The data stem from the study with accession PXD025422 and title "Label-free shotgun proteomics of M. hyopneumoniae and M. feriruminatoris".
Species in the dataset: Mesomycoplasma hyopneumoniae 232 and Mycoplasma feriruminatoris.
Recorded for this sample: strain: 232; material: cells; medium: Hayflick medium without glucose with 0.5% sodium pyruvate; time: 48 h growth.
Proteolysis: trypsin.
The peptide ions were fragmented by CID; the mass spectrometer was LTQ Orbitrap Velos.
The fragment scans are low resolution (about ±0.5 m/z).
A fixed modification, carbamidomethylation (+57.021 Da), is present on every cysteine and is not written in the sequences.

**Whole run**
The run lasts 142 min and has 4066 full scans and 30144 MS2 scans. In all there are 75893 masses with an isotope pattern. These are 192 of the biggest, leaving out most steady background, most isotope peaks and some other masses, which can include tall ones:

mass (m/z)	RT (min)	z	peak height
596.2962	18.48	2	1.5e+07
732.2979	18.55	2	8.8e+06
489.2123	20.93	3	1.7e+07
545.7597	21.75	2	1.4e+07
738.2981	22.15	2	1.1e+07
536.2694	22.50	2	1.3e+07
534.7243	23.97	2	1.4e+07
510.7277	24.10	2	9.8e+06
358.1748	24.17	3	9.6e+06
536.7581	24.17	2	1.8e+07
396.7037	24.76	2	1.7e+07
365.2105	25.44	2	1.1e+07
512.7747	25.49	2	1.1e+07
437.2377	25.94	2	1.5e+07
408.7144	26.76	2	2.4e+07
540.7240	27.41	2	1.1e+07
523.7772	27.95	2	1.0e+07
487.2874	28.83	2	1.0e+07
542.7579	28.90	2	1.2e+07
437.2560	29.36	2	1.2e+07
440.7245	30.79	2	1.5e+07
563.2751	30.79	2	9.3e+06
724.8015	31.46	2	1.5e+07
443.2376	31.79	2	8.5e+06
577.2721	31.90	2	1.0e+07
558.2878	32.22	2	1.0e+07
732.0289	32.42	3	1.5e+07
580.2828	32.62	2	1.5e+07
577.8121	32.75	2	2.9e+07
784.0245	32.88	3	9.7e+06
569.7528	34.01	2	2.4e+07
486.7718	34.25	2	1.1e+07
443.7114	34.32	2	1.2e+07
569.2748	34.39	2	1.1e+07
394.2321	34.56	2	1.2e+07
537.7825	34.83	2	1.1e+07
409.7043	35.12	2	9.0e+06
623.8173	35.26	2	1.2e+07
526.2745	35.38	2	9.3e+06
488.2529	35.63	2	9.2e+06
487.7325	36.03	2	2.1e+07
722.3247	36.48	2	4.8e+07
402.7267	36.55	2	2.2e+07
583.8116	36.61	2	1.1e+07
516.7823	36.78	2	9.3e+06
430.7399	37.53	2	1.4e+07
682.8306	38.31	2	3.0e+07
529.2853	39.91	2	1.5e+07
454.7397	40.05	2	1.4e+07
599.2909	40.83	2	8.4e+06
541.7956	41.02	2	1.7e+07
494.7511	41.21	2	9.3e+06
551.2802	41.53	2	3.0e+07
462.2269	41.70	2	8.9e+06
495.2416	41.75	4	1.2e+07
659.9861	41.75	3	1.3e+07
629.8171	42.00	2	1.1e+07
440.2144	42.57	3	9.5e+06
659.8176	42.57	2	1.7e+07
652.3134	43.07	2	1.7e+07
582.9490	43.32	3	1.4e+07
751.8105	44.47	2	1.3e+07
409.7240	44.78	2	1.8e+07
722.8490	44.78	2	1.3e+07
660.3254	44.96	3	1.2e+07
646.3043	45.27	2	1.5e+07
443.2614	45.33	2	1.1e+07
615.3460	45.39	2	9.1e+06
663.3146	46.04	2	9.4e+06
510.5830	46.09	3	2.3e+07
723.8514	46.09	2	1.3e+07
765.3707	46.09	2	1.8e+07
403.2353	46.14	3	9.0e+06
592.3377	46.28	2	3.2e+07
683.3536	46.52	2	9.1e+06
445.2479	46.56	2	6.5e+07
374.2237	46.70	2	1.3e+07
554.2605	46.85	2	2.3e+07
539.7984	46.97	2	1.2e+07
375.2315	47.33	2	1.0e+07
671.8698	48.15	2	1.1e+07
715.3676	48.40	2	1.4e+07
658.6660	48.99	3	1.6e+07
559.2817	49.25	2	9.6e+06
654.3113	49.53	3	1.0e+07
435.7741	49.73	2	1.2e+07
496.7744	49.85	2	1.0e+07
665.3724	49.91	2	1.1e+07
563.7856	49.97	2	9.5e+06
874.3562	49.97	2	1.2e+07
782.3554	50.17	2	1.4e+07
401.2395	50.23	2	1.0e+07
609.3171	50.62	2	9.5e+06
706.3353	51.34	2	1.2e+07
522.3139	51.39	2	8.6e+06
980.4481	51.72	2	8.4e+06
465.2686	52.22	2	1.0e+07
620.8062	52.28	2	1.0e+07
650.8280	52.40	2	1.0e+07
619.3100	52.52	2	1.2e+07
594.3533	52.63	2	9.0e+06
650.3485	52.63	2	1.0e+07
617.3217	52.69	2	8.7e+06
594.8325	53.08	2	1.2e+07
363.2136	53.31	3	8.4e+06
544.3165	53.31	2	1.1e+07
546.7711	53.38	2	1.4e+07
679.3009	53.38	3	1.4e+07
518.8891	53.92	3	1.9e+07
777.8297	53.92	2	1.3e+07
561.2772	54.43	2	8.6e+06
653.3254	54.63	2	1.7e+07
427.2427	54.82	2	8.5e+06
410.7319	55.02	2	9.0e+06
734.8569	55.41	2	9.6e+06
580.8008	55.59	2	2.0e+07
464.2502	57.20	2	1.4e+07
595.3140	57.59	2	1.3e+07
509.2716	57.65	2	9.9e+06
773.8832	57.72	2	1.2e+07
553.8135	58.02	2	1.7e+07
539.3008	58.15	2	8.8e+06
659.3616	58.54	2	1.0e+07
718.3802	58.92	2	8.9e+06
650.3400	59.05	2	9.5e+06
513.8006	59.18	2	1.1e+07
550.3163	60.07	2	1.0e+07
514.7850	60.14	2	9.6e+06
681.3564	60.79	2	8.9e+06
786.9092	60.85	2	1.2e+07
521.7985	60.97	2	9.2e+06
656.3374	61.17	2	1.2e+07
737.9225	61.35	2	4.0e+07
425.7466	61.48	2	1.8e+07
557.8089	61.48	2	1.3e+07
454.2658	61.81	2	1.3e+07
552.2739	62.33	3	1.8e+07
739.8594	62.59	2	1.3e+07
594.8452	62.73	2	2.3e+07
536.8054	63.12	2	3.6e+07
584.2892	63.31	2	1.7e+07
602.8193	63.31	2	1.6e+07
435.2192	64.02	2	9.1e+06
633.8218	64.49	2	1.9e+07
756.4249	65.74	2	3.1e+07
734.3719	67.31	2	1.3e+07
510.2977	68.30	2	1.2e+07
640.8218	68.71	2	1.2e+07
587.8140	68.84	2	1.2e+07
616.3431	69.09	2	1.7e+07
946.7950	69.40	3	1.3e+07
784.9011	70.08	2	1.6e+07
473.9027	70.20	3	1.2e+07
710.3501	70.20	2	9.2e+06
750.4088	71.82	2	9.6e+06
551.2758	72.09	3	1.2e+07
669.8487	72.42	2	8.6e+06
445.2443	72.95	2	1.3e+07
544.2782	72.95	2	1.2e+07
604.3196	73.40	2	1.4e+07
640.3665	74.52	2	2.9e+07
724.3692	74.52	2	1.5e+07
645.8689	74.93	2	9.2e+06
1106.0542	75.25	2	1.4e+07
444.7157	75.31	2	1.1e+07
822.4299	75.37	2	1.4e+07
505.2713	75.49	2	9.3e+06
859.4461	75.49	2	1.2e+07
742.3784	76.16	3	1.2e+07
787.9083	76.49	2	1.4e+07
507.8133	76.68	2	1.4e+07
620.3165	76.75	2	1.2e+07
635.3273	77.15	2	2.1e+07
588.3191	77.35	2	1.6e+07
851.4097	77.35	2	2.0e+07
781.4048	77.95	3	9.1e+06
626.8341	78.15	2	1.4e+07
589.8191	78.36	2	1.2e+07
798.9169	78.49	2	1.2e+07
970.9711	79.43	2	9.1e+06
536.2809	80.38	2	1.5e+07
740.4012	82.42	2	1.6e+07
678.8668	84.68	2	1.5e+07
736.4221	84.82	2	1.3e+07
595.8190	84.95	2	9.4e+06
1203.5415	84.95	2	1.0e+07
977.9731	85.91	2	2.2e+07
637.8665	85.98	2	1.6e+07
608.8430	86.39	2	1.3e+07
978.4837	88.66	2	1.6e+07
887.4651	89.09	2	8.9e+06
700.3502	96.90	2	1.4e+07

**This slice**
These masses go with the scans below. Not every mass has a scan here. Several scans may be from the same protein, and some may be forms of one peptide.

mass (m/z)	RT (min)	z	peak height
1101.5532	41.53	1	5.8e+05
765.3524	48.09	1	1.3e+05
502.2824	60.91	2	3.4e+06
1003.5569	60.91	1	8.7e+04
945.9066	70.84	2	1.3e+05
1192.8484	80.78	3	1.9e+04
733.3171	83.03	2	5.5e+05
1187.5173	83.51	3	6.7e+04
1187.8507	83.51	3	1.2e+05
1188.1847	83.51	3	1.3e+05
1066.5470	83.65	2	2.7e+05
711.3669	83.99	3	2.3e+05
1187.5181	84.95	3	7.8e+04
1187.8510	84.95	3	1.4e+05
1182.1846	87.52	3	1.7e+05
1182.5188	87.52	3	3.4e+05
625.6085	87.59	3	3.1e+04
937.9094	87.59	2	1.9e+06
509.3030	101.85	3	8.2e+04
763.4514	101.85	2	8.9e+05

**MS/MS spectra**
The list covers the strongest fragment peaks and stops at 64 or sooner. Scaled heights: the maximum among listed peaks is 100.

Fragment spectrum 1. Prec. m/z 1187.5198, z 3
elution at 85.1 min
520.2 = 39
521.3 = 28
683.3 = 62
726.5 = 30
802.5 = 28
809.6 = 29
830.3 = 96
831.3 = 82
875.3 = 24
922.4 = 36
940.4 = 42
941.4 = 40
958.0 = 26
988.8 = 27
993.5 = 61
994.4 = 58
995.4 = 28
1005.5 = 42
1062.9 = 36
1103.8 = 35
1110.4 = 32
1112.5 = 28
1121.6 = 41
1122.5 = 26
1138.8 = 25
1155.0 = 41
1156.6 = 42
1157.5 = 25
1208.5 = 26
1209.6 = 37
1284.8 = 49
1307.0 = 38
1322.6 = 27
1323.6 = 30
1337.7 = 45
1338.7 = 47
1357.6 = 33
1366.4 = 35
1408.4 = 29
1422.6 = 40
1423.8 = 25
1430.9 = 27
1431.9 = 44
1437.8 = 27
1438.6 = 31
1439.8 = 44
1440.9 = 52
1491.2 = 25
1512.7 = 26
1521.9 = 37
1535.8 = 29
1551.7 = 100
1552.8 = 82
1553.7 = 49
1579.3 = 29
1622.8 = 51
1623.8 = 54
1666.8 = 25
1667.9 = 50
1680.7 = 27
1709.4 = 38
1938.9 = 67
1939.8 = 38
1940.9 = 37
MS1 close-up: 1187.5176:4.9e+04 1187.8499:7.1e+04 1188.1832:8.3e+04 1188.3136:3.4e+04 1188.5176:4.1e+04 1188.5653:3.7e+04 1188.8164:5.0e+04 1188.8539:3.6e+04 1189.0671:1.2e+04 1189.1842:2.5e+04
Sequence: SHM(+15.99)PQETISFYTIAGSQDDNNSQYFYNGAMK, almost certain
Source protein: 46 kDa surface antigen (p46, P0C0J7, Mesomycoplasma hyopneumoniae)
Peaks accounted for: 520.2 y5, 683.3 y6, 830.3 y7, 993.5 y8, 1121.6 y9, 1208.5 y10, 1322.6 y11, 1666.8 y14, 1938.9 y17, 1112.5 y20^2+, 726.5 b6, 940.4 b8, 1337.7 b11, 1438.6 b12, 1622.8 b14, 1062.9 b19^2+, 1284.8 b23^2+, 1366.4 b24^2+, 1439.8 b25^2+, 1156.6 b10-H2O, 1430.9 b25-H2O^2+, 875.3 b16-H2O^2+ or b16-NH3^2+, 1005.5 y18^2+ or b18^2+, 1551.7 y13 or b13, 1122.5 y9 iso1, 1338.7 b11 iso1, 1623.8 b14 iso1, 1939.8 y17 iso1

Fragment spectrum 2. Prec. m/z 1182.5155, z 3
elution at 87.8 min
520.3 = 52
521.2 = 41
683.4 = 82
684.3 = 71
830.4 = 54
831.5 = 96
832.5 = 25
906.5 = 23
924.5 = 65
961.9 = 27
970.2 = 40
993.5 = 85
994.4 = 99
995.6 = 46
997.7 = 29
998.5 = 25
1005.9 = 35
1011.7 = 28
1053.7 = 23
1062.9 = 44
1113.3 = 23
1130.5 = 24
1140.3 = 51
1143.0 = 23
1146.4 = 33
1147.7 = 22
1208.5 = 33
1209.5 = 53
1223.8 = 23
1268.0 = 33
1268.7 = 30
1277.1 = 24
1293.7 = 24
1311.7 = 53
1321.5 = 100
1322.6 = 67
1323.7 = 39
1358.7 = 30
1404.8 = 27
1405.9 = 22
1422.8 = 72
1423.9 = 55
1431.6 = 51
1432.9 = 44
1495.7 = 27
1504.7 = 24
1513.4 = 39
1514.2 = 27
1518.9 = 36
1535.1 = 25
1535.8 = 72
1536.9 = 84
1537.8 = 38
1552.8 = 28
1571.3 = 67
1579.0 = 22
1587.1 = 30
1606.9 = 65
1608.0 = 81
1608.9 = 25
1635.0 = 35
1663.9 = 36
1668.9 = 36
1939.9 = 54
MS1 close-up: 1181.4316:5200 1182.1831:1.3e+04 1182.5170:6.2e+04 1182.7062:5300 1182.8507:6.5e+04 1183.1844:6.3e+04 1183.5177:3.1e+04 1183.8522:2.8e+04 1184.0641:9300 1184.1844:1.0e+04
Sequence: SHMPQETISFYTIAGSQDDN(+0.98)NSQYFYNGAMK, about even; SHMPQETISFYTIAGSQDDNN(+0.98)SQYFYNGAMK, less likely; SHMPQETISFYTIAGSQDDNNSQYFYN(+0.98)GAMK, less likely; SHMPQETISFYTIAGSQDDNNSQ(+0.98)YFYNGAMK, less likely
The site of the modification is ambiguous.
Source protein: 46 kDa surface antigen (p46, P0C0J7, Mesomycoplasma hyopneumoniae)
Peaks accounted for, taking the likeliest candidate: 520.3 y5, 683.4 y6, 830.4 y7, 993.5 y8, 1208.5 y10, 1552.8 y13, 1939.9 y17, 970.2 y17^2+, 1005.9 y18^2+, 1062.9 y19^2+, 1113.3 y20^2+, 1268.0 y22^2+, 1311.7 y23^2+, 924.5 b8, 1011.7 b9, 1321.5 b11, 1422.8 b12, 1535.8 b13, 1606.9 b14, 1663.9 b15, 997.7 b18^2+, 1277.1 b23^2+, 1358.7 b24^2+, 1635.0 b29^2+, 1053.7 y19-H2O^2+, 1147.7 y30-H2O^3+, 906.5 b8-H2O, 1404.8 b12-H2O, 1504.7 b26-H2O^2+, 1293.7 a11, 1587.1 y28-H2O^2+ or y28-NH3^2+, 1405.9 b12-H2O iso1, 1423.9 b12 iso1, 1536.9 b13 iso1, 1608.0 b14 iso1

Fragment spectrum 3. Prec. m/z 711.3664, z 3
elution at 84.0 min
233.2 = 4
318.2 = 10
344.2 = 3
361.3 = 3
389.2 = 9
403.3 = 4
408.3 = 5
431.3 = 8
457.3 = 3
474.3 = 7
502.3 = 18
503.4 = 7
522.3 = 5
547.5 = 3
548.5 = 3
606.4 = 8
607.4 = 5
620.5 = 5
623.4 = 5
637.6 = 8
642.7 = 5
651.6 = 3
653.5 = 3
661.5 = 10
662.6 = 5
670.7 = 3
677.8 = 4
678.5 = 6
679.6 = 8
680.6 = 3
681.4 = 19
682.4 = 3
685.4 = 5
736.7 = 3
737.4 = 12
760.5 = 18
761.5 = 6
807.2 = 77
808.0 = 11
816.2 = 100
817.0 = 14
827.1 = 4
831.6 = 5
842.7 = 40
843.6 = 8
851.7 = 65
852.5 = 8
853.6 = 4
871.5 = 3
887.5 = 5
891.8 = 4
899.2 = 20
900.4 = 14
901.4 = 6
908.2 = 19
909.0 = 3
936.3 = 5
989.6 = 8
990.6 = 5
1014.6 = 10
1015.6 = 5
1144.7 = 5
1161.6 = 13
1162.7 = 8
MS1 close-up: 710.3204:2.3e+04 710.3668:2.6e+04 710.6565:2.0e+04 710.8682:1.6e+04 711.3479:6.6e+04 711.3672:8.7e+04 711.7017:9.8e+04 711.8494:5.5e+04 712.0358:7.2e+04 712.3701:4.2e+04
Sequence: GFIIAPEN(+0.98)GSGVGTAVNTIADK, about even
Source protein: 46 kDa surface antigen (p46, P0C0J7, Mesomycoplasma hyopneumoniae), if the peptide is right
Peaks accounted for: 547.5 y5, 661.5 y6, 760.5 y7, 831.6 y8, 989.6 y10, 816.2 y17^2+, 851.7 y18^2+, 908.2 y19^2+, 318.2 b3, 431.3 b4, 502.3 b5, 807.2 y17-H2O^2+, 842.7 y18-H2O^2+, 899.2 y19-H2O^2+, 403.3 a4, 503.4 b5 iso1, 662.6 y6 iso1, 761.5 y7 iso1, 990.6 y10 iso1

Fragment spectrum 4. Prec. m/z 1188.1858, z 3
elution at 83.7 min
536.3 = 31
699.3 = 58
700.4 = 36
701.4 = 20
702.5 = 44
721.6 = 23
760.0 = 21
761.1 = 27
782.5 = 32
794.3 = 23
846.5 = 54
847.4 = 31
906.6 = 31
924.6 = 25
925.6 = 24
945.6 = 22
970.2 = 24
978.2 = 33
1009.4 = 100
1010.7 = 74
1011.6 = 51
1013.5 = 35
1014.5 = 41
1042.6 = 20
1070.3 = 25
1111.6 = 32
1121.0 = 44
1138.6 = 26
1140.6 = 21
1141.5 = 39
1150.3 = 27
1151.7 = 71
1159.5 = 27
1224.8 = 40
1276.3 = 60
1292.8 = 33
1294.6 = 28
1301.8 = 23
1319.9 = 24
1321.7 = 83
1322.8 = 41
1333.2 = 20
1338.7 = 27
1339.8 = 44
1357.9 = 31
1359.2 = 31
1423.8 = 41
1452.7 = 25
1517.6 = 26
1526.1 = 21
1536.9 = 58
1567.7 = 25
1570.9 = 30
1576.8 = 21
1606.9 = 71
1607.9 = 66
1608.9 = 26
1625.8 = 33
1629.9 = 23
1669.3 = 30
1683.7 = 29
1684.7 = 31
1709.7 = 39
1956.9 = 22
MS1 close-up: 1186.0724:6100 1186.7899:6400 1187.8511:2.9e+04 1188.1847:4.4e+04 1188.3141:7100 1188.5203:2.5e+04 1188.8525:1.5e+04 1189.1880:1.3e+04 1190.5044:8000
Sequence: SHMPQETISFYTIAGSQDDNNSQYFYNGAM(+15.99)K selected as M+2, highly likely
Source protein: 46 kDa surface antigen (p46, P0C0J7, Mesomycoplasma hyopneumoniae)
Peaks accounted for: 536.3 y5, 699.3 y6, 846.5 y7, 1009.4 y8, 1224.8 y10, 1338.7 y11, 1452.7 y12, 1567.7 y13, 978.2 y17^2+, 1013.5 y18^2+, 1070.3 y19^2+, 1121.0 y20^2+, 924.6 b8, 1321.7 b11, 1606.9 b14, 1140.6 b10-H2O, 847.4 y7 iso1, 1322.8 b11 iso1, 1607.9 b14 iso1

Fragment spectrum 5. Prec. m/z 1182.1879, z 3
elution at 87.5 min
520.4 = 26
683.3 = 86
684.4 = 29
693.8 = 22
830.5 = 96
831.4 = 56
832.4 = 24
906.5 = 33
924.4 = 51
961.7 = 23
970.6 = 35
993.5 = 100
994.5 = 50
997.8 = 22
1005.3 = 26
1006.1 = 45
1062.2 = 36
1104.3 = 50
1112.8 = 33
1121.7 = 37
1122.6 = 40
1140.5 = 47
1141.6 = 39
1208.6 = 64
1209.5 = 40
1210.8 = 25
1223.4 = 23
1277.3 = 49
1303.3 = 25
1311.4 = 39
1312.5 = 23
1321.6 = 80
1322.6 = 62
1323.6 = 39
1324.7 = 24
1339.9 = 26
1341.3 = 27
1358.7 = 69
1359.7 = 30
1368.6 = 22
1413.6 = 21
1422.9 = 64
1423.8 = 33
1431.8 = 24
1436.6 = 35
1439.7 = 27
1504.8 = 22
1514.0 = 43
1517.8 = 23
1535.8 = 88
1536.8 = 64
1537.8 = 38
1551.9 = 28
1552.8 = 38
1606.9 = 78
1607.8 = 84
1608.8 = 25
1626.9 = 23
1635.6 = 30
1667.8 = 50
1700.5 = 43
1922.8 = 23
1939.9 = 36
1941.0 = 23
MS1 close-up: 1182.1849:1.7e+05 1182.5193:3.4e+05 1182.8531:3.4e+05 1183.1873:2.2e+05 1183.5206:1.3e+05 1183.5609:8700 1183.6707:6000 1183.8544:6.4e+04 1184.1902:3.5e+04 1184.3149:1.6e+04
Against scan 1, the neutral mass is about 16.00 Da lighter. The peaks in common include scan 1's y5, y6, y7, y8, y9, y10, y11 and y20^2+. Moved by the same mass, divided by the ion's charge: that scan's b8 to 924.4, b11 to 1321.6, b14 to 1606.9, b25^2+ to 1431.8.
Sequence: SHMPQETISFYTIAGSQDDNNSQYFYNGAMK, almost certain
Source protein: 46 kDa surface antigen (p46, P0C0J7, Mesomycoplasma hyopneumoniae)
Peaks accounted for: 520.4 y5, 683.3 y6, 830.5 y7, 993.5 y8, 1121.7 y9, 1208.6 y10, 1322.6 y11, 1436.6 y12, 1551.9 y13, 1005.3 y18^2+, 1062.2 y19^2+, 1112.8 y20^2+, 1311.4 y23^2+, 924.4 b8, 1321.6 b11, 1535.8 b13, 1606.9 b14, 997.8 b18^2+, 1431.8 b25^2+, 906.5 b8-H2O, 1140.5 b10-H2O, 1517.8 b13-H2O, 684.4 y6 iso1, 831.4 y7 iso1, 994.5 y8 iso1, 1141.6 b10-H2O iso1, 1209.5 y10 iso1, 1323.6 y11 iso1, 1536.8 b13 iso1, 1607.8 b14 iso1

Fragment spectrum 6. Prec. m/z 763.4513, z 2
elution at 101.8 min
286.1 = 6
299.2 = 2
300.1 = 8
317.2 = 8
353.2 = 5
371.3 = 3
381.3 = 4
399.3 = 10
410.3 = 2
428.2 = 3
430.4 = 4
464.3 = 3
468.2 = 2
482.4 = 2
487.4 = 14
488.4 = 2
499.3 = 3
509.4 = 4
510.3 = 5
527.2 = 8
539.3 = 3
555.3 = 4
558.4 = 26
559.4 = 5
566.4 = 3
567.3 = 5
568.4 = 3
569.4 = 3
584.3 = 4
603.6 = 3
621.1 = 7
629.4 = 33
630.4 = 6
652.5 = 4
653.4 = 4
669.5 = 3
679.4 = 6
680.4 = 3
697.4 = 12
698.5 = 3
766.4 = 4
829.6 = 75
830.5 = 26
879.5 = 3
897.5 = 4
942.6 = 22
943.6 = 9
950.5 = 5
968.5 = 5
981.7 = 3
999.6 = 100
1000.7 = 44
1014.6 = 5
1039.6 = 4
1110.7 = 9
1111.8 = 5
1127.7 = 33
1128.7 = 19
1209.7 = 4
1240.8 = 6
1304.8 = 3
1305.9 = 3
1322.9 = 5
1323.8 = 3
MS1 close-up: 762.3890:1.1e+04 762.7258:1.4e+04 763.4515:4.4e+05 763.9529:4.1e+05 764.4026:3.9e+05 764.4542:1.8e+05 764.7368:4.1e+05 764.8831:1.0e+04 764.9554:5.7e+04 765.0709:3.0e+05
Sequence: VGELQGLSLAAGLLGK, almost certain
Source protein: 46 kDa surface antigen (p46, P0C0J7, Mesomycoplasma hyopneumoniae)
Peaks accounted for: 317.2 y3, 430.4 y4, 487.4 y5, 558.4 y6, 629.4 y7, 829.6 y9, 942.6 y10, 999.6 y11, 1127.7 y12, 1240.8 y13, 621.1 y13^2+, 286.1 b3, 399.3 b4, 527.2 b5, 584.3 b6, 697.4 b7, 897.5 b9, 968.5 b10, 1039.6 b11, 1209.7 b13, 1322.9 b14, 299.2 y3-H2O, 300.1 y3-NH3, 1110.7 y12-NH3, 381.3 b4-H2O, 509.4 b5-H2O, 510.3 b5-NH3, 566.4 b6-H2O, 567.3 b6-NH3, 679.4 b7-H2O, 766.4 b8-H2O, 879.5 b9-H2O, 950.5 b10-H2O, 1304.8 b14-H2O, 371.3 a4, 499.3 a5, 669.5 a7, 488.4 y5 iso1, 559.4 y6 iso1, 630.4 y7 iso1, 698.5 b7 iso1, 830.5 y9 iso1, 943.6 y10 iso1, 1000.7 y11 iso1, 1111.8 y12-NH3 iso1, 1128.7 y12 iso1, 1323.8 b14 iso1

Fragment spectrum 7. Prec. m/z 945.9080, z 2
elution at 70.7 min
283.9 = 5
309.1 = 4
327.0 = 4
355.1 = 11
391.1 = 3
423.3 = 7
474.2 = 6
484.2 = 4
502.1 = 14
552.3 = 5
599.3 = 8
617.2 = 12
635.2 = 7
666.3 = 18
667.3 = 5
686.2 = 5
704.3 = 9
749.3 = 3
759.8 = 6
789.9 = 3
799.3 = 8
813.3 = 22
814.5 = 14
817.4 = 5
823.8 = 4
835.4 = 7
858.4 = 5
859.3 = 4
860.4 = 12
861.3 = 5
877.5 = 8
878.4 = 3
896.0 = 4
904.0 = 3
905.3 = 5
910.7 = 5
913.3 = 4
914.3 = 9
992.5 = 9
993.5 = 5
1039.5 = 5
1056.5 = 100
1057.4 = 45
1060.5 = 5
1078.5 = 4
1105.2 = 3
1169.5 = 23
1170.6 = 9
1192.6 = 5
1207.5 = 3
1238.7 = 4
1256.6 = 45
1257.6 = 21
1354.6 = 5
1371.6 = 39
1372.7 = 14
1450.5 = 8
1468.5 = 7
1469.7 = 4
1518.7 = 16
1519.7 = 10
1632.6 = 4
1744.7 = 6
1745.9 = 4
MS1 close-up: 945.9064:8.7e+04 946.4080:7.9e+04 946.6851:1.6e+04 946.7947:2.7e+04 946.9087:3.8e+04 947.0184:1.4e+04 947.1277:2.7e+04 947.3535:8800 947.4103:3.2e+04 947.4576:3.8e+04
Sequence: EDGAFDSIDQM(+15.99)NEYLK, almost certain
Source protein: 46 kDa surface antigen (p46, P0C0J7, Mesomycoplasma hyopneumoniae)
Peaks accounted for: 423.3 y3, 552.3 y4, 666.3 y5, 813.3 y6, 1056.5 y8, 1169.5 y9, 1256.6 y10, 1371.6 y11, 686.2 y11^2+, 1518.7 y12, 759.8 y12^2+, 635.2 b6, 835.4 b8, 1078.5 b10, 1468.5 b13, 1039.5 y8-NH3, 1238.7 y10-H2O, 1354.6 y11-NH3, 355.1 b4-H2O, 502.1 b5-H2O, 617.2 b6-H2O, 704.3 b7-H2O, 817.4 b8-H2O, 1060.5 b10-H2O, 1207.5 b11-H2O, 1450.5 b13-H2O, 667.3 y5 iso1, 814.5 y6 iso1, 1057.4 y8 iso1, 1170.6 y9 iso1, 1257.6 y10 iso1, 1372.7 y11 iso1, 1469.7 b13 iso1, 1519.7 y12 iso1

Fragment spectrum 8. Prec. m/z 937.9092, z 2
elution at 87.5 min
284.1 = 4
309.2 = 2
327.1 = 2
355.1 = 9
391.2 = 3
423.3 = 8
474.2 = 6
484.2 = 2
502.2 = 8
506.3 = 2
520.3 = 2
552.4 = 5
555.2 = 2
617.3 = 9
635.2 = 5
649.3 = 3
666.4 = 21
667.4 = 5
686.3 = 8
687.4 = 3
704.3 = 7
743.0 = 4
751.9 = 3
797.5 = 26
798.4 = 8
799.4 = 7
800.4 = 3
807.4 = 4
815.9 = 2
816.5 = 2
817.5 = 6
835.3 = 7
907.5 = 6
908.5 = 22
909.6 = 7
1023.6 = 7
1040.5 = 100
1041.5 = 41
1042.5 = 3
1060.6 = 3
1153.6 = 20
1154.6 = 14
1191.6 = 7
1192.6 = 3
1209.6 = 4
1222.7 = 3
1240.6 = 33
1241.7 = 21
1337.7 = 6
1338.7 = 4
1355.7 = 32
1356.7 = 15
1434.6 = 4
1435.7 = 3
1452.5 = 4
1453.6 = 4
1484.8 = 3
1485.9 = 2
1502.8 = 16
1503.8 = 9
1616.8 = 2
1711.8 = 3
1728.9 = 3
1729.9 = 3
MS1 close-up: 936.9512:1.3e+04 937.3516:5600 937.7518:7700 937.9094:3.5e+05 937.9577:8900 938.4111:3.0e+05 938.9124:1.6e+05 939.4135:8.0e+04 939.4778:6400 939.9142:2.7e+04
Compared with scan 7, this peptide measures about 16.00 Da lighter. Recurring here: that scan's b6, b8, y3, y4 and y5. Moved by the same mass: scan 7's b13 to 1452.5, y6 to 797.5, y8 to 1040.5, y9 to 1153.6, y10 to 1240.6.
Sequence: EDGAFDSIDQMNEYLK, almost certain
Source protein: 46 kDa surface antigen (p46, P0C0J7, Mesomycoplasma hyopneumoniae)
Peaks accounted for: 423.3 y3, 552.4 y4, 666.4 y5, 797.5 y6, 1040.5 y8, 1153.6 y9, 1240.6 y10, 1355.7 y11, 1502.8 y12, 751.9 y12^2+, 815.9 y14^2+, 520.3 b5, 635.2 b6, 835.3 b8, 1209.6 b11, 1452.5 b13, 649.3 y5-NH3, 907.5 y7-H2O, 908.5 y7-NH3, 1023.6 y8-NH3, 1222.7 y10-H2O, 1337.7 y11-H2O, 1484.8 y12-H2O, 284.1 b3-H2O, 355.1 b4-H2O, 502.2 b5-H2O, 617.3 b6-H2O, 704.3 b7-H2O, 817.5 b8-H2O, 1060.6 b10-H2O, 1191.6 b11-H2O, 1434.6 b13-H2O, 1711.8 b15-NH3, 667.4 y5 iso1, 798.4 y6 iso1, 909.6 y7-NH3 iso1, 1041.5 y8 iso1, 1154.6 y9 iso1, 1241.7 y10 iso1, 1338.7 y11-H2O iso1, 1356.7 y11 iso1, 1453.6 b13 iso1, 1485.9 y12-H2O iso1, 1503.8 y12 iso1

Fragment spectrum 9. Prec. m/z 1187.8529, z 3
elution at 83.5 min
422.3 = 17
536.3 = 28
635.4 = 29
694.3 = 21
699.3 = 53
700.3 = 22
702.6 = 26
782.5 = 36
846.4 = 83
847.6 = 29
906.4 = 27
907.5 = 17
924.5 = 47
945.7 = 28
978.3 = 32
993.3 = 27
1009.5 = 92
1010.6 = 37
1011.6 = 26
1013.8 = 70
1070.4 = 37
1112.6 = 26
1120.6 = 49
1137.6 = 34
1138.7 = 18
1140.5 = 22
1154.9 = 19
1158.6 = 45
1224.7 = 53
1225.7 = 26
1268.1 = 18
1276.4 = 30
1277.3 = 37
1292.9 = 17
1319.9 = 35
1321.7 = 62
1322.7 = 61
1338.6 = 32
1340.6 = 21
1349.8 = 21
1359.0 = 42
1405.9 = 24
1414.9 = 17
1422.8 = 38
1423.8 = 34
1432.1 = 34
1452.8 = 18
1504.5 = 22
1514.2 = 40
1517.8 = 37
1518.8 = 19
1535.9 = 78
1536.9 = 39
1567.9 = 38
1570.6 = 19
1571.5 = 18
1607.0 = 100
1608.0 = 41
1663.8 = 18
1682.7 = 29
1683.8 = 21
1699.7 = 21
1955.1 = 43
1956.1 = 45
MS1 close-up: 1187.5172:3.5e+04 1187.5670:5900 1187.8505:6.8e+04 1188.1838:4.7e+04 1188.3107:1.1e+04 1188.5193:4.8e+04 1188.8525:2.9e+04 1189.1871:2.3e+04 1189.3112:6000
Against scan 5, this peptide measures about 17.00 Da heavier. Recurring here: that scan's b8, b11, b13, b14 and b25^2+. Shifted by that mass, divided by the ion's charge: that scan's y18^2+ to 1013.8, y19^2+ to 1070.4, y23^2+ to 1319.9.
Sequence: SHMPQETISFYTIAGSQ(+0.98)DDNNSQYFYNGAM(+15.99)K, about even; SHMPQETISFYTIAGSQDDN(+0.98)NSQYFYNGAM(+15.99)K, less likely; SHMPQETISFYTIAGSQDDNNSQYFYNGAM(+15.99)K selected as M+1, less likely
Source protein: 46 kDa surface antigen (p46, P0C0J7, Mesomycoplasma hyopneumoniae)
Peaks accounted for, taking the likeliest candidate: 422.3 y4, 536.3 y5, 699.3 y6, 846.4 y7, 1009.5 y8, 1137.6 y9, 1224.7 y10, 1338.6 y11, 1452.8 y12, 1567.9 y13, 1682.7 y14, 978.3 y17^2+, 1013.8 y18^2+, 1070.4 y19^2+, 1276.4 y22^2+, 1319.9 y23^2+, 924.5 b8, 1158.6 b10, 1321.7 b11, 1422.8 b12, 1535.9 b13, 1607.0 b14, 1663.8 b15, 1277.3 b23^2+, 1359.0 b24^2+, 1432.1 b25^2+, 1570.6 b27^2+, 1140.5 b10-H2O, 1405.9 b12-NH3, 1517.8 b13-H2O, 1349.8 b24-H2O^2+, 906.4 y15^2+ or b8-H2O, 700.3 y6 iso1, 847.6 y7 iso1, 1010.6 y8 iso1, 1138.7 y9 iso1, 1225.7 y10 iso1, 1322.7 b11 iso1, 1423.8 b12 iso1, 1536.9 b13 iso1, 1608.0 b14 iso1, 1683.8 y14 iso1

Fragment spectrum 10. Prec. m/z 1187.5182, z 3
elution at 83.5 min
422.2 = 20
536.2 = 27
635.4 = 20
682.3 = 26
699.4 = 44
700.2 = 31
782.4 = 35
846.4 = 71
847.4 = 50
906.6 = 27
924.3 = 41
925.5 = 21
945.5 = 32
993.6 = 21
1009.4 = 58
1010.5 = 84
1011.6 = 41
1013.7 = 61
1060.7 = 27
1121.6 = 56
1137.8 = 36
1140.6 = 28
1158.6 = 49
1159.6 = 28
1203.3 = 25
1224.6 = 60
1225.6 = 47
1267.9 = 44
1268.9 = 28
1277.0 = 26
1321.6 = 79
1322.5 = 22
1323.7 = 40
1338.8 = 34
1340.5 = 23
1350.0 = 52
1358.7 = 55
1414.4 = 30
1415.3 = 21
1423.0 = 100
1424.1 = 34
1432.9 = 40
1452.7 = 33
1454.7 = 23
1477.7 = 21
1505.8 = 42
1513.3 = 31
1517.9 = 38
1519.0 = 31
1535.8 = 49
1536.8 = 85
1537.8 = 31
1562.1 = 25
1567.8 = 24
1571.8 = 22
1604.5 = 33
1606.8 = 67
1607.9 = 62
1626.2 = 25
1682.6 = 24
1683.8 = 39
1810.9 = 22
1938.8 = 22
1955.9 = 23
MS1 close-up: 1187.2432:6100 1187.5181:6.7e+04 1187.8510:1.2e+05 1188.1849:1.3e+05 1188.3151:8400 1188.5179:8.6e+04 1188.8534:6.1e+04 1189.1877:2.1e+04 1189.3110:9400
Relative to scan 5, the neutral mass is about 15.99 Da heavier. Shared peaks include that scan's b8, b11, b13 and b14. Shifted by that mass: scan 5's y5 to 536.2, y6 to 699.4, y7 to 846.4, y8 to 1009.4, y10 to 1224.6.
Sequence: SHMPQETISFYTIAGSQDDNNSQYFYNGAM(+15.99)K, almost certain
Source protein: 46 kDa surface antigen (p46, P0C0J7, Mesomycoplasma hyopneumoniae)
Peaks accounted for: 422.2 y4, 536.2 y5, 699.4 y6, 846.4 y7, 1009.4 y8, 1224.6 y10, 1452.7 y12, 1567.8 y13, 1682.6 y14, 1810.9 y15, 1013.7 y18^2+, 924.3 b8, 1158.6 b10, 1321.6 b11, 1535.8 b13, 1606.8 b14, 1277.0 b23^2+, 1513.3 b26^2+, 1140.6 b10-H2O, 682.3 y6-NH3 or a6, 925.5 b8 iso1, 1159.6 b10 iso1, 1225.6 y10 iso1, 1322.5 b11 iso1, 1607.9 b14 iso1

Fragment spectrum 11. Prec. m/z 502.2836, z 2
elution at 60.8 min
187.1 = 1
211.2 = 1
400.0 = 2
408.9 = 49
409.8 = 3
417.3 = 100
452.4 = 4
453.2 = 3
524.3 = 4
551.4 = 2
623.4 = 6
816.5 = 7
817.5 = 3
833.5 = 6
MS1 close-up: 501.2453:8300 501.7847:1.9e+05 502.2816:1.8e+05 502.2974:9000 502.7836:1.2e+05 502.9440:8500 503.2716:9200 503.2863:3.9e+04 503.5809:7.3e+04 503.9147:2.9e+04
Sequence: GIPIVAYDR, almost certain
Source protein: 46 kDa surface antigen (p46, P0C0J7, Mesomycoplasma hyopneumoniae)
Peaks accounted for: 453.2 y3, 524.3 y4, 623.4 y5, 833.5 y7, 417.3 y7^2+, 551.4 b6, 816.5 y7-NH3, 452.4 a5, 817.5 y7-NH3 iso1

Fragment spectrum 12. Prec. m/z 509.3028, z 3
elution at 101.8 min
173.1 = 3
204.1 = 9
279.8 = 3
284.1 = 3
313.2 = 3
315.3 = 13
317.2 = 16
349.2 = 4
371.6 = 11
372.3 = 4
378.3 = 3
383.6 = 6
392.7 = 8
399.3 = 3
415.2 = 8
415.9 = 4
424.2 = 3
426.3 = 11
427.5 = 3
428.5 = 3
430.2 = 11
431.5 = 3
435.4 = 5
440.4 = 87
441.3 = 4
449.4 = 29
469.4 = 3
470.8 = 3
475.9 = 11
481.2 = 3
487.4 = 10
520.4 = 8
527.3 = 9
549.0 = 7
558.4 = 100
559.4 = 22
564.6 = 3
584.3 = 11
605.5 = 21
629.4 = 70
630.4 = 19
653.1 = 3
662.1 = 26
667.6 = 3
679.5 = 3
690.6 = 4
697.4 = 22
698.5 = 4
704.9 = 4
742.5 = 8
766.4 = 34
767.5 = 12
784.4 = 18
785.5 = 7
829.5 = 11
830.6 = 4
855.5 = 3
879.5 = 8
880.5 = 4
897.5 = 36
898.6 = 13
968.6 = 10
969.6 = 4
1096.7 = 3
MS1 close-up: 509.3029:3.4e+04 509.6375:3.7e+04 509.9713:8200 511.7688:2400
The same neutral mass as scan 6, at another charge and at about the same time. Shared peaks include scan 6's b9, b10, y3, y4, y5, y6, y7 and y9.
Sequence: VGELQGLSLAAGLLGK, almost certain
Source protein: 46 kDa surface antigen (p46, P0C0J7, Mesomycoplasma hyopneumoniae)
Peaks accounted for: 204.1 y2, 317.2 y3, 430.2 y4, 487.4 y5, 558.4 y6, 279.8 y6^2+, 629.4 y7, 315.3 y7^2+, 742.5 y8, 371.6 y8^2+, 829.5 y9, 415.2 y9^2+, 564.6 y12^2+, 399.3 b4, 527.3 b5, 584.3 b6, 697.4 b7, 784.4 b8, 392.7 b8^2+, 897.5 b9, 449.4 b9^2+, 968.6 b10, 520.4 b11^2+, 1096.7 b12, 549.0 b12^2+, 605.5 b13^2+, 662.1 b14^2+, 690.6 b15^2+, 469.4 y5-H2O, 766.4 b8-H2O, 879.5 b9-H2O, 440.4 b9-H2O^2+, 475.9 b10-H2O^2+, 559.4 y6 iso1, 630.4 y7 iso1, 698.5 b7 iso1, 767.5 b8-H2O iso1, 785.5 b8 iso1, 830.6 y9 iso1, 880.5 b9-H2O iso1, 898.6 b9 iso1, 969.6 b10 iso1

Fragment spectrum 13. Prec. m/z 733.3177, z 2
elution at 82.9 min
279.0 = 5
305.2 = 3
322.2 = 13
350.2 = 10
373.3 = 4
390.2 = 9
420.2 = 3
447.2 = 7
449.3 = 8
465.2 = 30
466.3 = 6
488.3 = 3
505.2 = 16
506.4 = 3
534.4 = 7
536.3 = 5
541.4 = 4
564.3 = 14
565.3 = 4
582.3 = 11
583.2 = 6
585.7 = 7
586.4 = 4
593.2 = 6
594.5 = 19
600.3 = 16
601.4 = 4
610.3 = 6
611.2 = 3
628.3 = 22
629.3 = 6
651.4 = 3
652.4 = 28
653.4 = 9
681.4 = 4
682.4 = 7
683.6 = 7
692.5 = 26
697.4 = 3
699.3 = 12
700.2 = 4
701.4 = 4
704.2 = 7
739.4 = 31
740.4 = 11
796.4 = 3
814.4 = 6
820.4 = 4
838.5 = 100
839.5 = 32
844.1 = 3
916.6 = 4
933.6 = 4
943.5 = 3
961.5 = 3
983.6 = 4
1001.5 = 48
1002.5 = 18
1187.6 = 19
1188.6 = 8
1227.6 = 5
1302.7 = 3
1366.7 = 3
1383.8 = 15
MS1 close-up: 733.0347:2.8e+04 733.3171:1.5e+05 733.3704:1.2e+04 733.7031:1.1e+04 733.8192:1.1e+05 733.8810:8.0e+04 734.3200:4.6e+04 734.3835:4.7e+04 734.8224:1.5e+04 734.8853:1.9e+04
Sequence: YDWYVSFDNEK, almost certain
Source protein: 46 kDa surface antigen (p46, P0C0J7, Mesomycoplasma hyopneumoniae)
Peaks accounted for: 390.2 y3, 505.2 y4, 652.4 y5, 739.4 y6, 838.5 y7, 1001.5 y8, 1187.6 y9, 594.5 y9^2+, 1302.7 y10, 279.0 b2, 465.2 b3, 628.3 b4, 814.4 b6, 961.5 b7, 373.3 y3-NH3, 488.3 y4-NH3, 820.4 y7-H2O, 983.6 y8-H2O, 447.2 b3-H2O, 610.3 b4-H2O, 796.4 b6-H2O, 943.5 b7-H2O, 600.3 a4, 699.3 a5, 466.3 b3 iso1, 506.4 y4 iso1, 629.3 b4 iso1, 653.4 y5 iso1, 740.4 y6 iso1, 839.5 y7 iso1, 1002.5 y8 iso1, 1188.6 y9 iso1

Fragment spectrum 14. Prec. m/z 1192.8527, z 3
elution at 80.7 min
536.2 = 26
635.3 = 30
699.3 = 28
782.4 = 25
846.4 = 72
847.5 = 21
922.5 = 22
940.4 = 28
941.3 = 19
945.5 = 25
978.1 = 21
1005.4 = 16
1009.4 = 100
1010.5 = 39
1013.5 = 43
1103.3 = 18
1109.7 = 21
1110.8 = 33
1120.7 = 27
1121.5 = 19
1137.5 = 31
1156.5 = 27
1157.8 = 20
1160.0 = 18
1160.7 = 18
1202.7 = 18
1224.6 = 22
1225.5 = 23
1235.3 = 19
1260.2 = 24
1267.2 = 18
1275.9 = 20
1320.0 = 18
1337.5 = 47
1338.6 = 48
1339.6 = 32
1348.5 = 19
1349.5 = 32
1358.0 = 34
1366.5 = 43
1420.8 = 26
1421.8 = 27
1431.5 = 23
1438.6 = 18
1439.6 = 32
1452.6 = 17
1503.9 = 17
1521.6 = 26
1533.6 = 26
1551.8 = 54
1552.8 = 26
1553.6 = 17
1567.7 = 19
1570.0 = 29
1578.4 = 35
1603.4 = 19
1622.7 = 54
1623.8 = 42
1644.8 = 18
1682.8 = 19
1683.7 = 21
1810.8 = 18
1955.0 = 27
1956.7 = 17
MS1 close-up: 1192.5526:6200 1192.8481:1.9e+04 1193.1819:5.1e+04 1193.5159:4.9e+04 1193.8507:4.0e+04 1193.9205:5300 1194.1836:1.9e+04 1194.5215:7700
Compared with scan 1, this peptide measures about 16.00 Da heavier. The peaks in common include that scan's b8, b11, b12, b14, b24^2+ and b25^2+. Moved by the same mass: that scan's y5 to 536.2, y6 to 699.3, y7 to 846.4, y8 to 1009.4, y9 to 1137.5.
Sequence: SHM(+15.99)PQETISFYTIAGSQDDNNSQYFYNGAM(+15.99)K, almost certain
Source protein: 46 kDa surface antigen (p46, P0C0J7, Mesomycoplasma hyopneumoniae)
Peaks accounted for: 536.2 y5, 699.3 y6, 846.4 y7, 1009.4 y8, 1137.5 y9, 1224.6 y10, 1338.6 y11, 1452.6 y12, 1567.7 y13, 1682.8 y14, 1810.8 y15, 978.1 y17^2+, 1013.5 y18^2+, 1120.7 y20^2+, 1603.4 y28^2+, 940.4 b8, 1337.5 b11, 1438.6 b12, 1551.8 b13, 1622.7 b14, 1005.4 b18^2+, 1366.5 b24^2+, 1439.6 b25^2+, 1521.6 b26^2+, 1578.4 b27^2+, 1156.5 b10-H2O, 847.5 y7 iso1, 941.3 b8 iso1, 1010.5 y8 iso1, 1339.6 y11 iso1, 1552.8 b13 iso1, 1623.8 b14 iso1, 1683.7 y14 iso1

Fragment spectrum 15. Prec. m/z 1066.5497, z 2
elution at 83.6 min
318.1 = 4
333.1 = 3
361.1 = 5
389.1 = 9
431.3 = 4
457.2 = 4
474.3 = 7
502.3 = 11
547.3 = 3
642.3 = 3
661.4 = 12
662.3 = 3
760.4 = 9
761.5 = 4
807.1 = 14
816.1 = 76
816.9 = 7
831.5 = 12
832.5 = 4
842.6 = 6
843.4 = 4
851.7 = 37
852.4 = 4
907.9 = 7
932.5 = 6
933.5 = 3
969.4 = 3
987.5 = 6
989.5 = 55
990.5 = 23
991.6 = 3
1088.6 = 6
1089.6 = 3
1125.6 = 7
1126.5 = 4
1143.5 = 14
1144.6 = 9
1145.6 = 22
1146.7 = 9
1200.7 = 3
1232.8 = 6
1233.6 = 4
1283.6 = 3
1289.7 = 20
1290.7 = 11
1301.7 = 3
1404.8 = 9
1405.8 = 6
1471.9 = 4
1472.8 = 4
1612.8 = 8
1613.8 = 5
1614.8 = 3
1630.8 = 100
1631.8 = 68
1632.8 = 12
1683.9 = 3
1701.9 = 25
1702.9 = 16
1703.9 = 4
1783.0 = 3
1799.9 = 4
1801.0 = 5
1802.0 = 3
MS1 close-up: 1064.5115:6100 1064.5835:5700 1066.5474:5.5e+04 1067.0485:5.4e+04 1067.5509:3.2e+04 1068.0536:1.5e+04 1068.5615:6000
Sequence: GFIIAPEN(+0.98)GSGVGTAVNTIADK, almost certain
Source protein: 46 kDa surface antigen (p46, P0C0J7, Mesomycoplasma hyopneumoniae)
Peaks accounted for: 333.1 y3, 547.3 y5, 661.4 y6, 760.4 y7, 831.5 y8, 932.5 y9, 989.5 y10, 1088.6 y11, 1145.6 y12, 1232.8 y13, 1289.7 y14, 1404.8 y15, 1630.8 y17, 816.1 y17^2+, 1701.9 y18, 851.7 y18^2+, 907.9 y19^2+, 318.1 b3, 431.3 b4, 502.3 b5, 987.5 b10, 1143.5 b12, 1200.7 b13, 1301.7 b14, 1471.9 b16, 1799.9 b19, 1612.8 y17-H2O, 807.1 y17-H2O^2+, 1683.9 y18-H2O, 969.4 b10-H2O, 1125.6 b12-H2O, 1283.6 b14-H2O, 1783.0 b19-NH3, 474.3 a5, 662.3 y6 iso1, 761.5 y7 iso1, 832.5 y8 iso1, 933.5 y9 iso1, 990.5 y10 iso1, 1089.6 y11 iso1, 1144.6 b12 iso1, 1146.7 y12 iso1, 1233.6 y13 iso1, 1290.7 y14 iso1, 1405.8 y15 iso1, 1472.8 b16 iso1, 1631.8 y17 iso1, 1702.9 y18 iso1, 1801.0 b19 iso1

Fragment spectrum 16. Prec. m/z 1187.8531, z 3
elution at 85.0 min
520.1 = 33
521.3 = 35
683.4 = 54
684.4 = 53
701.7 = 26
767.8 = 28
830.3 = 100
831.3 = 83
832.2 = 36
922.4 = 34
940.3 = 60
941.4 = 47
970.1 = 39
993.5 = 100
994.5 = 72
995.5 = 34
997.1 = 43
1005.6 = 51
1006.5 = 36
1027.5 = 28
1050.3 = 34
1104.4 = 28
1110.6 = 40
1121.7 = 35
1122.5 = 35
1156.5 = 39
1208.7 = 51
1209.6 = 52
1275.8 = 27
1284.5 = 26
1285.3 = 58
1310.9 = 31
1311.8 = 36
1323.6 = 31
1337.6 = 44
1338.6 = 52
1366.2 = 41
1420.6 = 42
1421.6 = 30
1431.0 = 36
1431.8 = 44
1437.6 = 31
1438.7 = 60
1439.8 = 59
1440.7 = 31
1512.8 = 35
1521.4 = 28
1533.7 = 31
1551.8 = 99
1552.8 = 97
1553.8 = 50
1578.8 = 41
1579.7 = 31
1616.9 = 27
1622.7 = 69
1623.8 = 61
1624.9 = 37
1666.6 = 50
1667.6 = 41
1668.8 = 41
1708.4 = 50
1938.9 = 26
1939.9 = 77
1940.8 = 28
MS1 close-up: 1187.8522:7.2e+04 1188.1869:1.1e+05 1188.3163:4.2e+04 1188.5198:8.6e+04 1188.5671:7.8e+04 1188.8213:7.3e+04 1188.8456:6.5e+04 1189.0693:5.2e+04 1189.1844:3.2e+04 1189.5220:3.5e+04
Relative to scan 1, the neutral mass is about 1.00 Da heavier. Shared peaks include scan 1's b11, b12, b14, b23^2+ and b24^2+.
Sequence: SHM(+15.99)PQETISFYTIAGSQDDNNSQYFYN(+0.98)GAMK, more likely than not; SHM(+15.99)PQETISFYTIAGSQDDNNSQYFYNGAMK selected as M+1, less likely
Source protein: 46 kDa surface antigen (p46, P0C0J7, Mesomycoplasma hyopneumoniae)
Peaks accounted for, taking the likeliest candidate: 521.3 y5, 684.4 y6, 994.5 y8, 1122.5 y9, 1209.6 y10, 1323.6 y11, 1437.6 y12, 1939.9 y17, 1311.8 y23^2+, 1027.5 b9, 1337.6 b11, 1438.7 b12, 1551.8 b13, 1622.7 b14, 1005.6 b18^2+, 1284.5 b23^2+, 1366.2 b24^2+, 1521.4 b26^2+, 1578.8 b27^2+, 1708.4 b30^2+, 922.4 b8-H2O, 1156.5 b10-H2O, 1275.8 b23-H2O^2+, 995.5 y8 iso1, 1552.8 b13 iso1, 1623.8 b14 iso1, 1940.8 y17 iso1

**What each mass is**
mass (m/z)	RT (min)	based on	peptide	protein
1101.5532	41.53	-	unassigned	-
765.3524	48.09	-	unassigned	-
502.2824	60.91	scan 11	GIPIVAYDR	p46
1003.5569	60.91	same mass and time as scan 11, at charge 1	GIPIVAYDR	p46
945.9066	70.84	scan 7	EDGAFDSIDQM(+15.99)NEYLK	p46
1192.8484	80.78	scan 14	SHM(+15.99)PQETISFYTIAGSQDDNNSQYFYNGAM(+15.99)K	p46
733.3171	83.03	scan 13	YDWYVSFDNEK	p46
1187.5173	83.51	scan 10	SHMPQETISFYTIAGSQDDNNSQYFYNGAM(+15.99)K	p46
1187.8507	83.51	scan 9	SHMPQETISFYTIAGSQ(+0.98)DDNNSQYFYNGAM(+15.99)K (modification uncertain)	p46
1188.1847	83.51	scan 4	SHMPQETISFYTIAGSQDDNNSQYFYNGAM(+15.99)K selected as M+2	p46
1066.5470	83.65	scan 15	GFIIAPEN(+0.98)GSGVGTAVNTIADK	p46
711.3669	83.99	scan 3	GFIIAPEN(+0.98)GSGVGTAVNTIADK (uncertain)	p46, if the peptide is right
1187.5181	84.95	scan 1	SHM(+15.99)PQETISFYTIAGSQDDNNSQYFYNGAMK	p46
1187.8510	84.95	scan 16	SHM(+15.99)PQETISFYTIAGSQDDNNSQYFYN(+0.98)GAMK (modification uncertain)	p46
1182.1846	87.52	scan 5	SHMPQETISFYTIAGSQDDNNSQYFYNGAMK	p46
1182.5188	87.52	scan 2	SHMPQETISFYTIAGSQDDN(+0.98)NSQYFYNGAMK (site uncertain)	p46
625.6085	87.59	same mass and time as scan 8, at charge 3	EDGAFDSIDQMNEYLK	p46
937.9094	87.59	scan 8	EDGAFDSIDQMNEYLK	p46
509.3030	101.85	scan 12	VGELQGLSLAAGLLGK	p46
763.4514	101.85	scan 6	VGELQGLSLAAGLLGK	p46

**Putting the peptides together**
- Scans 1, 2, 4, 5, 6, 7, 8, 9, 10, 11, 12, 13, 14, 15 and 16: 6 peptides of 46 kDa surface antigen (p46, P0C0J7, Mesomycoplasma hyopneumoniae). These scans cover residues 111-141 and 149-222 of its 416 residues. Scan 3 may belong here too.